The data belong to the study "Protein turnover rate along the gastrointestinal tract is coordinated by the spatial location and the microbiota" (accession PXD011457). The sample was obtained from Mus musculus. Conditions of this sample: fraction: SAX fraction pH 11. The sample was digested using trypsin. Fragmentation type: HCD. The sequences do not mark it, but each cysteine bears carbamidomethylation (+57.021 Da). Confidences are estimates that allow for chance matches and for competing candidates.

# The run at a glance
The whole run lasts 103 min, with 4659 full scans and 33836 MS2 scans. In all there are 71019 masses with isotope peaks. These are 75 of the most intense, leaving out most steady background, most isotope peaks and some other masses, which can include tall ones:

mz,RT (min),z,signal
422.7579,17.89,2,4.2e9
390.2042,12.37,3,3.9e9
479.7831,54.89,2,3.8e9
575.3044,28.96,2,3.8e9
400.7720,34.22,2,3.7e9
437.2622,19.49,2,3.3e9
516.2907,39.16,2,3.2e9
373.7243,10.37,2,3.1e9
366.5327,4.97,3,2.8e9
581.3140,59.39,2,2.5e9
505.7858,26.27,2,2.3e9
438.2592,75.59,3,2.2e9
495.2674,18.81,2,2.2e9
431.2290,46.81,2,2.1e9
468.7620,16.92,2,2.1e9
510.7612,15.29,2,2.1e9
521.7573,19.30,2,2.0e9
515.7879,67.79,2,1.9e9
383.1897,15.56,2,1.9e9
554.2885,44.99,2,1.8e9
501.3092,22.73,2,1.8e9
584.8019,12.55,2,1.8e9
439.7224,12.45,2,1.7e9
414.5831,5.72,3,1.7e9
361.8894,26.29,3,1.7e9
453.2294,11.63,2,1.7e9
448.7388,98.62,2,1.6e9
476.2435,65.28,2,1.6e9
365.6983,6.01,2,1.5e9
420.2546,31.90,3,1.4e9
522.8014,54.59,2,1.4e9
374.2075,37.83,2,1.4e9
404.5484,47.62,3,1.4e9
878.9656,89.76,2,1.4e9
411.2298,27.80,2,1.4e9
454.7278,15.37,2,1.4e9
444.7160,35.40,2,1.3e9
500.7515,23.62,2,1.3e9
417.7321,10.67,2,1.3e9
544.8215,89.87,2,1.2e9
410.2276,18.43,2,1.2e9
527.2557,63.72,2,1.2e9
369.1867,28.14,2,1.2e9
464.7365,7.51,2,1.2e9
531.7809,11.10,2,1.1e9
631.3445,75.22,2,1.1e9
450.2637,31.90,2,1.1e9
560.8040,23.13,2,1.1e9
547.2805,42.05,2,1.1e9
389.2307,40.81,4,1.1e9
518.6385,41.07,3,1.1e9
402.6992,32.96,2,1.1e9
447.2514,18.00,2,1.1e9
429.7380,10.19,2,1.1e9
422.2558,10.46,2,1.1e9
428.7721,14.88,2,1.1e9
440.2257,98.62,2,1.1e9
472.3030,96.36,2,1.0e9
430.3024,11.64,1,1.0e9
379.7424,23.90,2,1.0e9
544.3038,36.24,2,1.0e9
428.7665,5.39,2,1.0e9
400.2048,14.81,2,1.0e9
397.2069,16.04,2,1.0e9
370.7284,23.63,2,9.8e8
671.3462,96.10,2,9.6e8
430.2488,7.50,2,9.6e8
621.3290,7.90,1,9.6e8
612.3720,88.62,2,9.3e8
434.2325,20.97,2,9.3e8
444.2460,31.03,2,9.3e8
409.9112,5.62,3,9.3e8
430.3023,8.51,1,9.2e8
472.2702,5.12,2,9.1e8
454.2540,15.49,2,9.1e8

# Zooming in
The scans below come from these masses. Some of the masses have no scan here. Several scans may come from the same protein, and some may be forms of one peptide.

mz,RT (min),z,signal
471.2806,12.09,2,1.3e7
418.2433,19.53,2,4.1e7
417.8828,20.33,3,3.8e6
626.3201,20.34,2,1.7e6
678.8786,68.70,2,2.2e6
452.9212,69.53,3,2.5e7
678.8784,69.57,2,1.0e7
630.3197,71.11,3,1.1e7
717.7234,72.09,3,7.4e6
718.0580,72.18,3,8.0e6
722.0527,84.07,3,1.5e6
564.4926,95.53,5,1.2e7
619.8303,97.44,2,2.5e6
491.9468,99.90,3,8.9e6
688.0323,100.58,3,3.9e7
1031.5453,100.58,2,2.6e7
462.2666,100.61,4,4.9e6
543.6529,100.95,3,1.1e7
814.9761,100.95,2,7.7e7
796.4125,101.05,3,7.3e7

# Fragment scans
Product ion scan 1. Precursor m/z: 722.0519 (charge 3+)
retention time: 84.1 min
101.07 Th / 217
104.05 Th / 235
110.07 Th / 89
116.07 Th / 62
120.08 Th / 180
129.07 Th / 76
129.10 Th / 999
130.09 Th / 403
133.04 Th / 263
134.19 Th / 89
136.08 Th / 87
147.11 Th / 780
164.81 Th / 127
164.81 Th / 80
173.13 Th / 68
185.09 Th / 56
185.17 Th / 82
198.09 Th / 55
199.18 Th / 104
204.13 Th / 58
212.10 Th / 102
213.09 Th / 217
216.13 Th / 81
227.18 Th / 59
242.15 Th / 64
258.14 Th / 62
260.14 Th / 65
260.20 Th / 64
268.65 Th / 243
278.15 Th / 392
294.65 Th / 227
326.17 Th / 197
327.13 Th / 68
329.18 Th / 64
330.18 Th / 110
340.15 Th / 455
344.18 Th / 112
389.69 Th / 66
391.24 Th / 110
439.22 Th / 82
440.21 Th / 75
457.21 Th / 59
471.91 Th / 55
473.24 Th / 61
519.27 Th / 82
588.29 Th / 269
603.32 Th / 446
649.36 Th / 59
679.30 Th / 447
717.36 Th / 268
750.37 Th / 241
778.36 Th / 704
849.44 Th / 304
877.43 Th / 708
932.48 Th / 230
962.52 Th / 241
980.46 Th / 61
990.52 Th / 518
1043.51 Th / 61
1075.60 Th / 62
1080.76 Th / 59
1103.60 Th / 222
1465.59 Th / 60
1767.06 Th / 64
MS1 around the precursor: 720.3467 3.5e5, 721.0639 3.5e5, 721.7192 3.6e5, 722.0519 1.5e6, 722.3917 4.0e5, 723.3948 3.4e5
Matched peaks:
ion	m/z
y1	147.11
y2	278.15
y3	391.24
y5	603.32
y6	717.36
y8	932.48
b4	519.27
b5	679.30
b5++	340.15
b6	778.36
b6++	389.69
b7	877.43
b7++	439.22
b8	990.52
b9	1103.60
y1-H2O	129.10
y1-NH3	130.09
y2-H2O	260.14
y9-NH3	1043.51
a6	750.37
a7	849.44
a8	962.52
a9	1075.60
PD-CO internal	185.09
LL-CO internal	199.18
NP internal	212.10
PD internal	213.09
SK internal	216.13
LL internal	227.18
LQ internal	242.15
PDI internal	326.17
NPD internal	327.13
LQS internal	329.18
SKN internal	330.18
NPDI internal	440.21
PDIM internal	457.21
Q immonium	101.07
M immonium	104.05
C(cam) immonium	133.04
Y immonium	136.08
Putative peptide: RAYQCVVLLQSKNPDIMK picked at isotope +1, 99%
From: Arginine--tRNA ligase, cytoplasmic (Rars1, Q9D0I9)

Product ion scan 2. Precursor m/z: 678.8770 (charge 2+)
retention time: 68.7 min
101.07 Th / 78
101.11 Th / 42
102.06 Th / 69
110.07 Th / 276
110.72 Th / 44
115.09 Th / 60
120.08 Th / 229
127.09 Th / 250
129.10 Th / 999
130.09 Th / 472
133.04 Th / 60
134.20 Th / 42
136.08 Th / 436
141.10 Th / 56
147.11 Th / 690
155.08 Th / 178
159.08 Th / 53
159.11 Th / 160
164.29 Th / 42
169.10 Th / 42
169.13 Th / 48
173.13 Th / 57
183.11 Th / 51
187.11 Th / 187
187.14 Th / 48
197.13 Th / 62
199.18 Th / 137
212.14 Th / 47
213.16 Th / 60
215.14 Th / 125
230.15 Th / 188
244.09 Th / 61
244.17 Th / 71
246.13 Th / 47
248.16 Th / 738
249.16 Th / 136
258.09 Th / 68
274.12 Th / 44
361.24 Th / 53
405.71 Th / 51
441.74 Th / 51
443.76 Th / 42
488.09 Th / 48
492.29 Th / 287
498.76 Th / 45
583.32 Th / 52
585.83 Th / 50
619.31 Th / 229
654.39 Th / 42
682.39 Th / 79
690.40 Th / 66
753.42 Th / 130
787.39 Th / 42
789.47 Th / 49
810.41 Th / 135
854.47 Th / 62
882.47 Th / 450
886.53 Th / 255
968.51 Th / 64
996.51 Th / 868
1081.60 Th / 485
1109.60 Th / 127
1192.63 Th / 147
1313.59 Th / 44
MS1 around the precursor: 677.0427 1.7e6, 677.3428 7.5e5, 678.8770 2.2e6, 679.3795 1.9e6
Matched peaks:
ion	m/z
y1	147.11
y2	248.16
y3	361.24
y10++	585.83
b2	187.11
b6	682.39
b7	753.42
b8	882.47
b8++	441.74
b9	996.51
b9++	498.76
b10	1109.60
y1-H2O	129.10
y1-NH3	130.09
y2-H2O	230.15
b2-H2O	169.10
b11-H2O	1192.63
a2	159.11
a8	854.47
a9	968.51
a10	1081.60
IT-CO internal	187.14
IT-H2O internal	197.13
IT internal	215.14
EN internal	244.09
K immonium	101.11
E immonium	102.06
Putative peptide: VSPREIAENITK, 99%
From: Arginine--tRNA ligase, cytoplasmic (Rars1, Q9D0I9)

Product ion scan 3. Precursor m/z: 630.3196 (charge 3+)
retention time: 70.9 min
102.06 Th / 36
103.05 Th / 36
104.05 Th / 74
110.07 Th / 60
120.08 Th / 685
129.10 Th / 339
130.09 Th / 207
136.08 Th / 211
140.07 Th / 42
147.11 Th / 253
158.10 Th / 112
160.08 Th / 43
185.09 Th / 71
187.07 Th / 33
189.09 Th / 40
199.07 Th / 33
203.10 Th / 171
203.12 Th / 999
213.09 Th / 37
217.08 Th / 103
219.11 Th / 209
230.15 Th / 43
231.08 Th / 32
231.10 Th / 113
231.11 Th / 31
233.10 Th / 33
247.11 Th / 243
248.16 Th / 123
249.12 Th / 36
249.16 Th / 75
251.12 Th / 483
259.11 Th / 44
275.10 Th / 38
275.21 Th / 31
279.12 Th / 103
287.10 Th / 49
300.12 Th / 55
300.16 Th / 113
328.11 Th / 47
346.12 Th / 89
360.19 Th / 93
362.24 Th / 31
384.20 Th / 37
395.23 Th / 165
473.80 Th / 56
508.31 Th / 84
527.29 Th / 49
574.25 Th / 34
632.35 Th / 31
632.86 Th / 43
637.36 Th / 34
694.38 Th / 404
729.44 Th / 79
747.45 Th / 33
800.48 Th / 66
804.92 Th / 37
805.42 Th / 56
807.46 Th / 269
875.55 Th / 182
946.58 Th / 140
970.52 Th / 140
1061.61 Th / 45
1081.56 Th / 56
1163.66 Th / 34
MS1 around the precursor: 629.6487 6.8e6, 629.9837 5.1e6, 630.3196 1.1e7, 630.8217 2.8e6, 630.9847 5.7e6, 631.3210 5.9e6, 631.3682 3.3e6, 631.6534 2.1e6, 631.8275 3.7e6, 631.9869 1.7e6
Matched peaks: nothing assigned
Putative peptide: no peptide assigned

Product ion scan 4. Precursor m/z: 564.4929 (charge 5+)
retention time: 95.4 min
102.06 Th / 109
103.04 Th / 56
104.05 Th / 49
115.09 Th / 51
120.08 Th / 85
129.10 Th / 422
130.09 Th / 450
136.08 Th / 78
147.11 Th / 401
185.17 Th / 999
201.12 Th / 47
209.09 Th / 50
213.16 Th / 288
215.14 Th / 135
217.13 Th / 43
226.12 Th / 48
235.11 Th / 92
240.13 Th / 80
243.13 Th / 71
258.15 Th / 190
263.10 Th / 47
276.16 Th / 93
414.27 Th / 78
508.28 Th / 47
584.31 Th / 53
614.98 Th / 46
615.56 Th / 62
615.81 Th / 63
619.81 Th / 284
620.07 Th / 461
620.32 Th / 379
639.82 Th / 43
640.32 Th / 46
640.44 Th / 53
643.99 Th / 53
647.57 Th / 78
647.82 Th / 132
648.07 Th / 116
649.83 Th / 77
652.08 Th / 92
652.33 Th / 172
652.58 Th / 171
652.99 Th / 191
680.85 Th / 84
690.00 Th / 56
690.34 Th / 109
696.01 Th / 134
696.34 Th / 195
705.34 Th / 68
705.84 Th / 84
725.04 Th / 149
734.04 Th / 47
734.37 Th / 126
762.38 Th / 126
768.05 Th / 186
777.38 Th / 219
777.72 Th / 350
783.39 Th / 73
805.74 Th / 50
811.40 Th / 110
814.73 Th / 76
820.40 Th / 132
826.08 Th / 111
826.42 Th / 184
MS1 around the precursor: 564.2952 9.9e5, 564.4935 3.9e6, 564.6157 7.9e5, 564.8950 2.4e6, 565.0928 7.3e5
Matched peaks: nothing assigned
Putative peptide: none found

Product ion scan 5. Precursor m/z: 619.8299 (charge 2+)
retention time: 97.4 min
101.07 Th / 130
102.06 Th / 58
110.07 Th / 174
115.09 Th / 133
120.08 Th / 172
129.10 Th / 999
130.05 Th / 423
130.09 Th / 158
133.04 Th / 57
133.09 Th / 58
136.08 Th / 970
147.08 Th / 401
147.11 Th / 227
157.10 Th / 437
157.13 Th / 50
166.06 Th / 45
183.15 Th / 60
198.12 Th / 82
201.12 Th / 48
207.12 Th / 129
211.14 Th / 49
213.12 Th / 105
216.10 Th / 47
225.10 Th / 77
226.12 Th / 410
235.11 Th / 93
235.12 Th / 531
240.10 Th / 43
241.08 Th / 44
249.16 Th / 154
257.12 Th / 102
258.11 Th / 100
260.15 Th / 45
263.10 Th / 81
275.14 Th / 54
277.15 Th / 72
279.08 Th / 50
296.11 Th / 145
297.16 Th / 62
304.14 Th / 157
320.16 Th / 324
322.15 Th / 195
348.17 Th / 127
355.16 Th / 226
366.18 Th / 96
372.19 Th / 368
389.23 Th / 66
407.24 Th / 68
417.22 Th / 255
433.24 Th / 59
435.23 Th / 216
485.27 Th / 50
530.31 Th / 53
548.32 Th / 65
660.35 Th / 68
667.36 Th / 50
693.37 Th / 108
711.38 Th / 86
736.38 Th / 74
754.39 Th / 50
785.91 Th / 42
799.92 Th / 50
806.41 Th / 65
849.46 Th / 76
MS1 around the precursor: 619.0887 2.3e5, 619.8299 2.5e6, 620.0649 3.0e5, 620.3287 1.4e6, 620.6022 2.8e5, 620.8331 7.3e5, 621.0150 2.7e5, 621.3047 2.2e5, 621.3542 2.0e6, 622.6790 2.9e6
Matched peaks:
ion	m/z
y1	147.08
y2	275.14
y3	372.19
y4	485.27
y7	806.41
b1	157.10
b2	320.16
b3	433.24
b5	667.36
b6	754.39
y1-NH3	130.05
y2-H2O	257.12
y2-NH3	258.11
y3-NH3	355.16
b6-H2O	736.38
b7-H2O	849.46
a1	129.10
LP-CO internal	183.15
PQ-CO internal	198.12
SL internal	201.12
PH-CO internal	207.12
LP internal	211.14
HS internal	225.10
PQ internal	226.12
PH internal	235.12
YL-CO internal	249.16
YL internal	277.15
PHS-H2O internal	304.14
PHS internal	322.15
LPHS internal	435.23
PHSLPQ internal	660.35
Q immonium	101.07
H immonium	110.07
Y immonium	136.08
Putative peptide: [Carbamyl]-IYLPHSLPQQ, 90%
From: ATP synthase F(0) complex subunit 8 (Mtatp8, P03930)

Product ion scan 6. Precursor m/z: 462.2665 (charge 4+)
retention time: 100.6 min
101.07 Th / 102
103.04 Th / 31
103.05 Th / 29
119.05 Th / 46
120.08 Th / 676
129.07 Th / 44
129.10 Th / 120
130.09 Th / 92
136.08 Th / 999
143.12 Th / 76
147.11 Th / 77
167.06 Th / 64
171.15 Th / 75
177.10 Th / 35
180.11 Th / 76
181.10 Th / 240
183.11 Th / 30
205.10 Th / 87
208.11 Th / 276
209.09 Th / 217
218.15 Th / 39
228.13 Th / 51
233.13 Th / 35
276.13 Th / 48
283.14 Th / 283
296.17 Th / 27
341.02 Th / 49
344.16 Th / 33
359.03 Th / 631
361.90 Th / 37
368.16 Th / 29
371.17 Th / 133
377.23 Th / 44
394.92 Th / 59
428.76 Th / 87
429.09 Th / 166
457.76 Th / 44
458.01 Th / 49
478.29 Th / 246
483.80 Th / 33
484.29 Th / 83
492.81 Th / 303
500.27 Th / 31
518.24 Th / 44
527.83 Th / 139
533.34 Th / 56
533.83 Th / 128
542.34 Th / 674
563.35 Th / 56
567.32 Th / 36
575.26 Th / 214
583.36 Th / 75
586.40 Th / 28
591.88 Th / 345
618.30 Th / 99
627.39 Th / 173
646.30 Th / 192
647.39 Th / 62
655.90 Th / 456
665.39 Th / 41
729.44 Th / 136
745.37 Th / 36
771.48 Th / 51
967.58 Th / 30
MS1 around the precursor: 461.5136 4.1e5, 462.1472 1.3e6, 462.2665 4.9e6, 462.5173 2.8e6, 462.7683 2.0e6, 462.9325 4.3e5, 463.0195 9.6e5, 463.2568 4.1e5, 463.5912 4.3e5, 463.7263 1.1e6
Matched peaks:
ion	m/z
y1	147.11
y2	218.15
y7	771.48
y9++	492.81
y10++	542.34
y10+++	361.90
y11++	591.88
y11+++	394.92
y12++	627.39
y13++	655.90
y14++	729.44
b16+++	567.32
y1-H2O	129.10
y1-NH3	130.09
y9-NH3	967.58
y9-NH3++	484.29
y10-NH3++	533.83
y11-NH3++	583.36
y13-NH3++	647.39
b2-H2O	208.11
b2-NH3	209.09
b3-H2O	371.17
b4-H2O	518.24
b5-H2O	575.26
b6-H2O	646.30
b7-H2O	745.37
a1	101.07
precursor-H2O++++	457.76
precursor-NH3++++	458.01
GA internal	129.07
FG-CO internal	177.10
FG internal	205.10
GAV internal	228.13
FGA internal	276.13
YFG internal	368.16
F immonium	120.08
Y immonium	136.08
Putative peptide: QPYFGAVVGRVANRIAK, 99%
From: Galactose mutarotase (Galm, Q8K157)

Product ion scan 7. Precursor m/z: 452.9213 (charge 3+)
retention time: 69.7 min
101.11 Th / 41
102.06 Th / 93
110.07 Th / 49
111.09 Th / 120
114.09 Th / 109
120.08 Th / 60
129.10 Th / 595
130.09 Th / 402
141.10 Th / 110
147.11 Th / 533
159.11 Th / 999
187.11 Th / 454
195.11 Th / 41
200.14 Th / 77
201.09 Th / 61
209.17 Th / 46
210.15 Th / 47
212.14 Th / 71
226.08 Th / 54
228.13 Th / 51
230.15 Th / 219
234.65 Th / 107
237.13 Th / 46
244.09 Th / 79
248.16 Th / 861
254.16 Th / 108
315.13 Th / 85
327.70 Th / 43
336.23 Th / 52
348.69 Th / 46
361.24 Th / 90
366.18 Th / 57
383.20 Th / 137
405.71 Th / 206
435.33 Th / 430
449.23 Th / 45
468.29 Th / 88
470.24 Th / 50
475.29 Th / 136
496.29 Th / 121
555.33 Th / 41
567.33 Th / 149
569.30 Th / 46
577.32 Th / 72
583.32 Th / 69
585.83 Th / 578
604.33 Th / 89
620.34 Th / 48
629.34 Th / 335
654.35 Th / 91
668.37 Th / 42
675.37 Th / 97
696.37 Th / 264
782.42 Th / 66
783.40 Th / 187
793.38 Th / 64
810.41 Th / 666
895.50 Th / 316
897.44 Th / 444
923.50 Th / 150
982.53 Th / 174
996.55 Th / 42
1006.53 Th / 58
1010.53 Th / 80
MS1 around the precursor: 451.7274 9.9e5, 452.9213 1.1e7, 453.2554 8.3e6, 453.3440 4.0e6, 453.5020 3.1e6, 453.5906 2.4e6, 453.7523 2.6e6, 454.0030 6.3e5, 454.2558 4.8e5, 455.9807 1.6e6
The same neutral mass as scan 2, in a different charge state. The peaks in common include that scan's b2, y1, y2, y3 and y10++.
Matched peaks:
ion	m/z
y1	147.11
y2	248.16
y3	361.24
y4	475.29
y5	604.33
y6	675.37
y10++	585.83
y11++	629.34
b2	187.11
b5	569.30
y1-H2O	129.10
y1-NH3	130.09
y2-H2O	230.15
y10-NH3++	577.32
y11-H2O++	620.34
a2	159.11
NI-CO internal	200.14
AE internal	201.09
EN-H2O internal	226.08
NI internal	228.13
EN internal	244.09
PR internal	254.16
AEN internal	315.13
PRE internal	383.20
SPRE internal	470.24
PREI internal	496.29
PREIA internal	567.33
PREIAE internal	696.37
K immonium	101.11
E immonium	102.06
Putative peptide: VSPREIAENITK, 99%
From: Arginine--tRNA ligase, cytoplasmic (Rars1, Q9D0I9)

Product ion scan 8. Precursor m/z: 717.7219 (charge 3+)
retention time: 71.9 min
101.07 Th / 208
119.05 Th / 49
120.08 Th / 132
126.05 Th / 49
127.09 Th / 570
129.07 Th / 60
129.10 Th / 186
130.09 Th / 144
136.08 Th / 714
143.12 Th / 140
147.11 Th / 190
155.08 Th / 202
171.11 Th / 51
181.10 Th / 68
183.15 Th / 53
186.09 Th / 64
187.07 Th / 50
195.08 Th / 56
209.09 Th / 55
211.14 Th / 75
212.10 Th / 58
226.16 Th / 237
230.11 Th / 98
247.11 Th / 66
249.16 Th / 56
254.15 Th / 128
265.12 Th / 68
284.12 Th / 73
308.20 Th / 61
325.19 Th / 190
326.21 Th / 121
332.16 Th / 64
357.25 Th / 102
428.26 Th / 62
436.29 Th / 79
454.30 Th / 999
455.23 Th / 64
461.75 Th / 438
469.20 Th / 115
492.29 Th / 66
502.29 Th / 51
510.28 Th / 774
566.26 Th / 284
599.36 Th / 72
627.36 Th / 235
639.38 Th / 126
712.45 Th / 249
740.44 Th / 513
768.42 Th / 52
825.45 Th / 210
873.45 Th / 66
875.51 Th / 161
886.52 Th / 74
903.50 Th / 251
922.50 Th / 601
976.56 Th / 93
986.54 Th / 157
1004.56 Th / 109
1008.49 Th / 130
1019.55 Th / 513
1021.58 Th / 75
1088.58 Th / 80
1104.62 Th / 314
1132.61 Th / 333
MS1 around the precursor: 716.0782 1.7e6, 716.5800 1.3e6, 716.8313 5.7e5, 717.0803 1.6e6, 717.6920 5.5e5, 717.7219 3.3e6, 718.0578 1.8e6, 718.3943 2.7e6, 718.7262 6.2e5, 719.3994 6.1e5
Matched peaks:
ion	m/z
y1	147.11
y3	357.25
y4	454.30
y6	639.38
y7	768.42
y8	825.45
y9	922.50
y9++	461.75
y10	1019.55
y10++	510.28
b2	171.11
b4	428.26
b6	627.36
b7	740.44
b8	903.50
b9	1004.56
b10	1132.61
y1-H2O	129.10
y1-NH3	130.09
y4-H2O	436.29
b3-H2O	254.15
b9-H2O	986.54
a2	143.12
a6	599.36
a7	712.45
a8	875.51
a9	976.56
a10	1104.62
PG-CO internal	127.09
PG internal	155.08
PI-CO internal	183.15
GQ internal	186.09
GE internal	187.07
PI internal	211.14
TQ-H2O internal	212.10
TQ internal	230.11
YT-H2O internal	247.11
YT internal	265.12
PGE internal	284.12
PPI internal	308.20
PGEGQ internal	469.20
PPGEGQ internal	566.26
Q immonium	101.07
Y immonium	136.08
Putative peptide: GITRAQLYTQPPGEGQPPIK, 99%
From: Protein FAM83E (Fam83e, Q80XS7)

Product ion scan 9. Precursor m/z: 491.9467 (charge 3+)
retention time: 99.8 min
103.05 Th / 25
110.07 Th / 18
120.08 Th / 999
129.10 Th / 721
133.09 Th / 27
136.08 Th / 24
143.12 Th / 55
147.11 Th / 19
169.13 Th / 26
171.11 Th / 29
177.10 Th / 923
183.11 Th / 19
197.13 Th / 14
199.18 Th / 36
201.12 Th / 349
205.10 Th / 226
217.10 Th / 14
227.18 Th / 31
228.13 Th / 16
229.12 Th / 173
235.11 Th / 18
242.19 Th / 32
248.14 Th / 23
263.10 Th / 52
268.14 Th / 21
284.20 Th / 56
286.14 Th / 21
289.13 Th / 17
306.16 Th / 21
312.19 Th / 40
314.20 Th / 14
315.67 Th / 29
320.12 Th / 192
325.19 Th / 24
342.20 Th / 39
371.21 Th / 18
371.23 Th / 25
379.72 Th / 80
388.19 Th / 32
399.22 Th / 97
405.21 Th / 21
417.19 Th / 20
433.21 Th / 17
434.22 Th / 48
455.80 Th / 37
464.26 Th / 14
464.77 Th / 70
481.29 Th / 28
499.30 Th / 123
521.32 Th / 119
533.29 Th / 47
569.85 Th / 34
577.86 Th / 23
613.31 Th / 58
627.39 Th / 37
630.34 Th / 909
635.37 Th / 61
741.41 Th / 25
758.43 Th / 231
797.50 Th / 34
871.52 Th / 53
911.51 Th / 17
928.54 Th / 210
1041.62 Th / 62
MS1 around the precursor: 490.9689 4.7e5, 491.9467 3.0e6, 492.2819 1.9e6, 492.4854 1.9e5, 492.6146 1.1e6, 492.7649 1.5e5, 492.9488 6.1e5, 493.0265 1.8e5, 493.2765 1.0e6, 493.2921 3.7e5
Matched peaks:
ion	m/z
y2	306.16
y3	434.22
y4	533.29
y5	630.34
y5++	315.67
y6	758.43
y6++	379.72
y7	871.52
y8	928.54
y8++	464.77
y9	1041.62
y9++	521.32
y10++	577.86
y11++	635.37
b2	205.10
b3	320.12
b4	433.21
y2-NH3	289.13
y3-NH3	417.19
y5-NH3	613.31
y6-NH3	741.41
y6-NH3++	371.21
y8-NH3	911.51
a2	177.10
a4	405.21
LG-CO internal	143.12
PV-CO internal	169.13
LG internal	171.11
PV internal	197.13
IL-CO internal	199.18
DI-CO internal	201.12
IL internal	227.18
VQ internal	228.13
DI internal	229.12
FD-CO internal	235.11
IK internal	242.19
FD internal	263.10
ILG internal	284.20
PVQ internal	325.19
DIL internal	342.20
DILG internal	399.22
PVQR internal	481.29
F immonium	120.08
Putative peptide: GFDILGIKPVQRM, 99%
From: Arginine--tRNA ligase, cytoplasmic (Rars1, Q9D0I9)

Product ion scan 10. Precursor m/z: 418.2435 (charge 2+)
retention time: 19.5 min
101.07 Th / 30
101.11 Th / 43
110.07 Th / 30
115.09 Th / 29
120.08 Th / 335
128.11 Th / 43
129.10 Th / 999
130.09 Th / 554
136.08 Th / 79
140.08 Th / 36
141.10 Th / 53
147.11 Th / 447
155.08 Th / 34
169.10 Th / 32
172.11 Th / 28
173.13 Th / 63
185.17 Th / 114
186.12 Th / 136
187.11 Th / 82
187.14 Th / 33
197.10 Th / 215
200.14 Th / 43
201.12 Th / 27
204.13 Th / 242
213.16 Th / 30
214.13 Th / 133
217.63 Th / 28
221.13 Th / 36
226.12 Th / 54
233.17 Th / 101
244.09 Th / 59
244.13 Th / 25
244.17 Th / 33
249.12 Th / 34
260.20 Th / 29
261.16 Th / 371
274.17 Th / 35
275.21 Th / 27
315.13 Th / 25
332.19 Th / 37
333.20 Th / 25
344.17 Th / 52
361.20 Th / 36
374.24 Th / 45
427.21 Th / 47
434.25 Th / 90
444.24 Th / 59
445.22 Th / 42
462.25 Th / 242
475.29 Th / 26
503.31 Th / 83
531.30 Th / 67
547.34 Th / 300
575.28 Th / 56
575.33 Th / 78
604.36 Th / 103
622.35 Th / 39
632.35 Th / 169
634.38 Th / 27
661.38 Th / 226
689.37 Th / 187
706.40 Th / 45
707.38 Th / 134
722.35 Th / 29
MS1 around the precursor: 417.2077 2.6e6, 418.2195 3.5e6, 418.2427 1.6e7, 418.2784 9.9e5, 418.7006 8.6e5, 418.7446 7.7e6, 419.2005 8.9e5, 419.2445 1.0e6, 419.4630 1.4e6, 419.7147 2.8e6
Matched peaks:
ion	m/z
y1	147.11
y2	204.13
y3	261.16
y4	374.24
y5	475.29
y6	622.35
b2	214.13
b3	361.20
b4	462.25
b5	575.33
b6	632.35
b7	689.37
y1-H2O	129.10
y1-NH3	130.09
y2-H2O	186.12
y2-NH3	187.11
y3-NH3	244.13
b2-NH3	197.10
b3-NH3	344.17
b4-H2O	444.24
b4-NH3	445.22
a3	333.20
a4	434.25
a5	547.34
a6	604.36
a7	661.38
FT-CO internal	221.13
FT internal	249.12
K immonium	101.11
F immonium	120.08
Putative peptide: GRFTIGGK, 99%
From: Galactose mutarotase (Galm, Q8K157)

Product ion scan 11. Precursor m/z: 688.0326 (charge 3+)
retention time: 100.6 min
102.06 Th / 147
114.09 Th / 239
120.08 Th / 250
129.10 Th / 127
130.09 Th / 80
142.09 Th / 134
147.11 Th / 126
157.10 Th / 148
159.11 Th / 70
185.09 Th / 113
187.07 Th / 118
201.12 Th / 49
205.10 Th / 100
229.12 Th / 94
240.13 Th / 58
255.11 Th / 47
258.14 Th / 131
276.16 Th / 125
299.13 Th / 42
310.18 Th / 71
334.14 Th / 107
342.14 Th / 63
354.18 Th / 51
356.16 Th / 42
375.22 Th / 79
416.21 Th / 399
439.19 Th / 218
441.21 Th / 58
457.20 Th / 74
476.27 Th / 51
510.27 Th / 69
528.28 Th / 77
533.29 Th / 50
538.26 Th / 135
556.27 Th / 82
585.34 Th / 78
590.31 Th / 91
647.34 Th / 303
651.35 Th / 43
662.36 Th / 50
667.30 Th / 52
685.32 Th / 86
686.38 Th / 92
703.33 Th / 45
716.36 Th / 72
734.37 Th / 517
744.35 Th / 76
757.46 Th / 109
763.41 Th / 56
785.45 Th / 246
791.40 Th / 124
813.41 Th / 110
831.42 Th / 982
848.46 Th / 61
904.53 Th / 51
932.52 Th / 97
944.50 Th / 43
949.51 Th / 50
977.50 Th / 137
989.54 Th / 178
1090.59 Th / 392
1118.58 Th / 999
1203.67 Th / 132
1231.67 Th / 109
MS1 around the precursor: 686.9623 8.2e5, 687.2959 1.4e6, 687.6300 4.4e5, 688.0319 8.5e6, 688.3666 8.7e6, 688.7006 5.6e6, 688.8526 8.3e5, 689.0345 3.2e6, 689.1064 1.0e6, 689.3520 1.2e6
Matched peaks:
ion	m/z
y1	147.11
y2	276.16
y3	375.22
y4	476.27
y5	533.29
y6	590.31
y7	647.34
y8	734.37
y9	831.42
y9++	416.21
y10	944.50
b1	142.09
b2	229.12
b5	585.34
b6	686.38
b7	785.45
b8	932.52
b9	989.54
b10	1118.58
b11	1231.67
y1-H2O	129.10
y1-NH3	130.09
y2-H2O	258.14
y8-H2O	716.36
y9-H2O	813.41
y11-H2O++	528.28
b3-H2O	310.18
a1	114.09
a2	201.12
a7	757.46
a8	904.53
a10	1090.59
a11	1203.67
PS-CO internal	157.10
PS internal	185.09
GE internal	187.07
FG internal	205.10
PSGG internal	299.13
FGE internal	334.14
PSGGG internal	356.16
PSGGGT internal	457.20
E immonium	102.06
F immonium	120.08
Putative peptide: [Acetyl]-VSVTRTVFGELPSGGGTVEK, 99%
From: Galactose mutarotase (Galm, Q8K157)

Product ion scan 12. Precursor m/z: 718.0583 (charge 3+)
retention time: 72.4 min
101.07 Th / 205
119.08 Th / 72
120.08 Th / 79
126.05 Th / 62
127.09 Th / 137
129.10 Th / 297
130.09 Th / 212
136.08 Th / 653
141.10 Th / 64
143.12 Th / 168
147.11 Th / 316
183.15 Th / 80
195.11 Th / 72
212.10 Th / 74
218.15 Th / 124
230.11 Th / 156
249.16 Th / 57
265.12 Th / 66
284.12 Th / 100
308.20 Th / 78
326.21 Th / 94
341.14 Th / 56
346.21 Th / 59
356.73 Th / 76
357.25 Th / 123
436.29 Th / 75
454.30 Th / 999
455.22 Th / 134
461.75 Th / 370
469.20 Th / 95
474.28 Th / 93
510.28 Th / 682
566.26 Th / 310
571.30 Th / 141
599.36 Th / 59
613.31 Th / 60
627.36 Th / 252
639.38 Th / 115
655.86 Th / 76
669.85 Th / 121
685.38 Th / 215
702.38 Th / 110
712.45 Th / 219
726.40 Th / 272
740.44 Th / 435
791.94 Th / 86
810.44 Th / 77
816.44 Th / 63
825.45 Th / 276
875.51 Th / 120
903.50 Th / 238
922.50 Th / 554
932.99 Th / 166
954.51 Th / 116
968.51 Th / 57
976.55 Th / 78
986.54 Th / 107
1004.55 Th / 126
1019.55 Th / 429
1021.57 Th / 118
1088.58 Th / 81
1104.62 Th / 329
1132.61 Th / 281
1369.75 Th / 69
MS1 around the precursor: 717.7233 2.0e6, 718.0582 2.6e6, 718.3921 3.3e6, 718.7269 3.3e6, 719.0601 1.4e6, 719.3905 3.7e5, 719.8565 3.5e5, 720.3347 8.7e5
Matched peaks:
ion	m/z
y1	147.11
y3	357.25
y4	454.30
y6	639.38
y8	825.45
y9	922.50
y9++	461.75
y10	1019.55
y10++	510.28
b6	627.36
b7	740.44
b8	903.50
b9	1004.55
b10	1132.61
y1-H2O	129.10
y1-NH3	130.09
y4-H2O	436.29
b9-H2O	986.54
a2	143.12
a6	599.36
a7	712.45
a8	875.51
a9	976.55
a10	1104.62
PP internal	195.11
TQ-H2O internal	212.10
TQ internal	230.11
YT internal	265.12
PGE internal	284.12
PPI internal	308.20
PGEG internal	341.14
PGEGQ internal	469.20
PPGEGQ internal	566.26
Q immonium	101.07
Y immonium	136.08
Putative peptide: GITRAQLYTQPPGEGQPPIK picked at isotope +1, 99%
From: Protein FAM83E (Fam83e, Q80XS7)

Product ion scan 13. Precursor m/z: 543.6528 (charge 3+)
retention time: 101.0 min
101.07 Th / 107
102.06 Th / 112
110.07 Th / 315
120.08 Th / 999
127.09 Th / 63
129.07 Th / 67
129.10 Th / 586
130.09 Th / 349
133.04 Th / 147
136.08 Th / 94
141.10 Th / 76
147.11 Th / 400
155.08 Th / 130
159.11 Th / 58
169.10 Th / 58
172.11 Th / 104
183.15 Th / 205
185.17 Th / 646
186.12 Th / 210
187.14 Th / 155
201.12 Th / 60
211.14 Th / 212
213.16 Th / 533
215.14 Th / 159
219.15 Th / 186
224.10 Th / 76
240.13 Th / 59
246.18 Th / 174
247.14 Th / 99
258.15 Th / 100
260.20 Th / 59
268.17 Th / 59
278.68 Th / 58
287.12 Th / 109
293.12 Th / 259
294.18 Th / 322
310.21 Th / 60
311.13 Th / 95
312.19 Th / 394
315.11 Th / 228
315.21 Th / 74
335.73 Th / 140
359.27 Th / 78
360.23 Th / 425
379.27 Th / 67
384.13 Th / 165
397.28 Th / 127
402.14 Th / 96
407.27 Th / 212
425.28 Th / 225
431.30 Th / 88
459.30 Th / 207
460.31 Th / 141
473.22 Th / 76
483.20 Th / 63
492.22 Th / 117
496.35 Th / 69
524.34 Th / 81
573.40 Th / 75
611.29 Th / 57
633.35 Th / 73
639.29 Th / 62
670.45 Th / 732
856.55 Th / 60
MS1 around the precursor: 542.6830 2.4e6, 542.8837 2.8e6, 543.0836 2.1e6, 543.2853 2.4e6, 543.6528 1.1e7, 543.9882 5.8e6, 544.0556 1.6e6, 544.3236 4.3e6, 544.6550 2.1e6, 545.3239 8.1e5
Matched peaks:
ion	m/z
y1	147.11
y2	246.18
y3	359.27
y4	460.31
y5	573.40
y6	670.45
y6++	335.73
y8	856.55
b2	213.16
b3	360.23
b4	459.30
y1-H2O	129.10
y1-NH3	130.09
a2	185.17
a4	431.30
PG-CO internal	127.09
PG internal	155.08
PL-CO internal	183.15
LT-CO internal	187.14
PL internal	211.14
LT internal	215.14
VF-CO internal	219.15
VF internal	247.14
PLT-H2O internal	294.18
VPL internal	310.21
PLT internal	312.19
PGC internal	315.11
PGCS internal	402.14
PLTI internal	425.28
PLTIV internal	524.34
F immonium	120.08
C(cam) immonium	133.04
Putative peptide: IVFVPGCSVPLTIVK, 99%
From: Arginine--tRNA ligase, cytoplasmic (Rars1, Q9D0I9)

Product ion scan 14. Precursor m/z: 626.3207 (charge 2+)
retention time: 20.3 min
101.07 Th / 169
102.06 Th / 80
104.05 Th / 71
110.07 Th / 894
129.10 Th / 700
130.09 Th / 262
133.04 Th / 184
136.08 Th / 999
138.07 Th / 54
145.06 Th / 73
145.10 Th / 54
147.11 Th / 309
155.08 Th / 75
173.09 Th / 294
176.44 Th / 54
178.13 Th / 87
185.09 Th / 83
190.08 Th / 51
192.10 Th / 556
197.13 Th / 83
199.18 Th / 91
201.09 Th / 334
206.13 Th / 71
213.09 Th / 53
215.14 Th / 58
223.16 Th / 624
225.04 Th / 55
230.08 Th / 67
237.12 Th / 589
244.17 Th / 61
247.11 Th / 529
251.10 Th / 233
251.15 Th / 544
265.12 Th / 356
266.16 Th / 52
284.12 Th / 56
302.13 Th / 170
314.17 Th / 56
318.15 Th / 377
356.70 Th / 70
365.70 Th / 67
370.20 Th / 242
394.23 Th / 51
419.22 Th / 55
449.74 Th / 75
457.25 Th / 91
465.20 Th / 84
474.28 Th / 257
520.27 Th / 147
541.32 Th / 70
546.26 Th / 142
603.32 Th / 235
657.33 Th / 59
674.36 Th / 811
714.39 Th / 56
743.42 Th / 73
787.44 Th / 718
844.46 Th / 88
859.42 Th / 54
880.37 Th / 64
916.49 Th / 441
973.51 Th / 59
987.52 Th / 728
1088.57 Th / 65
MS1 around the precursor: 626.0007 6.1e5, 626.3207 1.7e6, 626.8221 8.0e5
Matched peaks:
ion	m/z
y1	147.11
y4	474.28
y5	603.32
y6	674.36
y7	787.44
y7++	394.23
y8	916.49
y9	987.52
y10	1088.57
b2	265.12
b4	465.20
y1-H2O	129.10
y1-NH3	130.09
y4-NH3	457.25
y6-NH3	657.33
y8-H2O++	449.74
b2-H2O	247.11
b3-H2O	318.15
a2	237.12
TA-CO internal	145.10
TA-H2O internal	155.08
TA internal	173.09
AE internal	201.09
TAE-H2O internal	284.12
TAE internal	302.13
AEI internal	314.17
E immonium	102.06
Y immonium	136.08
Putative peptide: YTAEIAENRGK, 99%
From: Receptor-type tyrosine-protein phosphatase eta (Ptprj, Q64455)

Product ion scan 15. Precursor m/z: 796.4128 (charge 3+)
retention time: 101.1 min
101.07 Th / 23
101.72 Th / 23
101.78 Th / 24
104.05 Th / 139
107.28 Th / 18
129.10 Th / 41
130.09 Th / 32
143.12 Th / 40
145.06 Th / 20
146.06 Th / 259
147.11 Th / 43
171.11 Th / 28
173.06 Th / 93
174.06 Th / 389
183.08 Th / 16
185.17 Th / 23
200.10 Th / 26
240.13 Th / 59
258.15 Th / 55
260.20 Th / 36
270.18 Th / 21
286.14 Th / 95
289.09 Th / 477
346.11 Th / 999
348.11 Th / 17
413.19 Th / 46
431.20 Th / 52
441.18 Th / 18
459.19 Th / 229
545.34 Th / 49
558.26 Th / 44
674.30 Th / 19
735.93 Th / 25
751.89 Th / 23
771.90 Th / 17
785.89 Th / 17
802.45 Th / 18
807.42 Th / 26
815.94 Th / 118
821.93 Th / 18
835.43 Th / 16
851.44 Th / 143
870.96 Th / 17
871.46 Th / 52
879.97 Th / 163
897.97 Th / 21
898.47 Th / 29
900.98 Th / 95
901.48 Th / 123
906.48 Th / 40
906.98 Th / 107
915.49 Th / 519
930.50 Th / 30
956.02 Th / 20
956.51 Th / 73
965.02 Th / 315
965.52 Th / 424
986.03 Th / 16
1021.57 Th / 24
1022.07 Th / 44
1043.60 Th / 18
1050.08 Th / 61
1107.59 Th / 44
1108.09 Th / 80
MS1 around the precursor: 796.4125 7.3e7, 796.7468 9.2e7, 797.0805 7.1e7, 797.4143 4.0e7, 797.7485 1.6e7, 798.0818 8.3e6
Matched peaks:
ion	m/z
y1	147.11
y2	260.20
y4	545.34
y7	930.50
y8	1043.60
y12++	735.93
y13++	815.94
y14++	879.97
y15++	915.49
y16++	965.02
y17++	1021.57
y18++	1050.08
y19++	1107.59
b1	174.06
b2	289.09
b3	346.11
b4	459.19
b5	558.26
y1-H2O	129.10
y1-NH3	130.09
y13-NH3++	807.42
y14-H2O++	870.96
y14-NH3++	871.46
y15-H2O++	906.48
y15-NH3++	906.98
y16-H2O++	956.02
y16-NH3++	956.51
b4-H2O	441.18
a1	146.06
a4	431.20
GL-CO internal	143.12
DG-CO internal	145.06
GL internal	171.11
DG internal	173.06
AQ internal	200.10
GLV internal	270.18
DGL internal	286.14
Q immonium	101.07
M immonium	104.05
y16++ isotope	965.52
y17++ isotope	1022.07
y19++ isotope	1108.09
Putative peptide: [Acetyl]-MDGLVAQCSARLLQQEREIK, 99%
From: Arginine--tRNA ligase, cytoplasmic (Rars1, Q9D0I9)

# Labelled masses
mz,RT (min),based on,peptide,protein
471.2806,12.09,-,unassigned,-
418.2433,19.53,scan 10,GRFTIGGK,Galm
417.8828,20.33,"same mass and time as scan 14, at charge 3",YTAEIAENRGK,Ptprj
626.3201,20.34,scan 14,YTAEIAENRGK,Ptprj
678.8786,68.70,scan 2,VSPREIAENITK,Rars1
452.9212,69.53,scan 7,VSPREIAENITK,Rars1
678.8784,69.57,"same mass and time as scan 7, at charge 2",VSPREIAENITK,Rars1
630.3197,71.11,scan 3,unassigned,-
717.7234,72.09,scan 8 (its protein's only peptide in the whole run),GITRAQLYTQPPGEGQPPIK,Fam83e (rests on one peptide)
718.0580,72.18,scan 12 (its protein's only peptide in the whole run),GITRAQLYTQPPGEGQPPIK picked at isotope +1,Fam83e (rests on one peptide)
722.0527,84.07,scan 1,RAYQCVVLLQSKNPDIMK picked at isotope +1,Rars1
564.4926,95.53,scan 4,unassigned,-
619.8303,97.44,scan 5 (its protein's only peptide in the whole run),[Carbamyl]-IYLPHSLPQQ,Mtatp8 (rests on one peptide)
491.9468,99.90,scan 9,GFDILGIKPVQRM,Rars1
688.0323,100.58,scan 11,[Acetyl]-VSVTRTVFGELPSGGGTVEK,Galm
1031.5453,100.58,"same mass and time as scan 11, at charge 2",[Acetyl]-VSVTRTVFGELPSGGGTVEK,Galm
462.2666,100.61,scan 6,QPYFGAVVGRVANRIAK,Galm
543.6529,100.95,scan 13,IVFVPGCSVPLTIVK,Rars1
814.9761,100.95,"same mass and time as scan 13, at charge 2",IVFVPGCSVPLTIVK,Rars1
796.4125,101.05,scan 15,[Acetyl]-MDGLVAQCSARLLQQEREIK,Rars1

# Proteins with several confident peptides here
- Scans 1, 2, 7, 9, 13 and 15: 5 peptides of Arginine--tRNA ligase, cytoplasmic (Rars1, Q9D0I9). These scans cover residues 1-20, 132-143, 289-306, 363-377 and 648-660 of its 660 residues.
- Scans 6, 10 and 11: 3 peptides of Galactose mutarotase (Galm, Q8K157). These scans cover residues 2-21 and 69-93 of its 342 residues.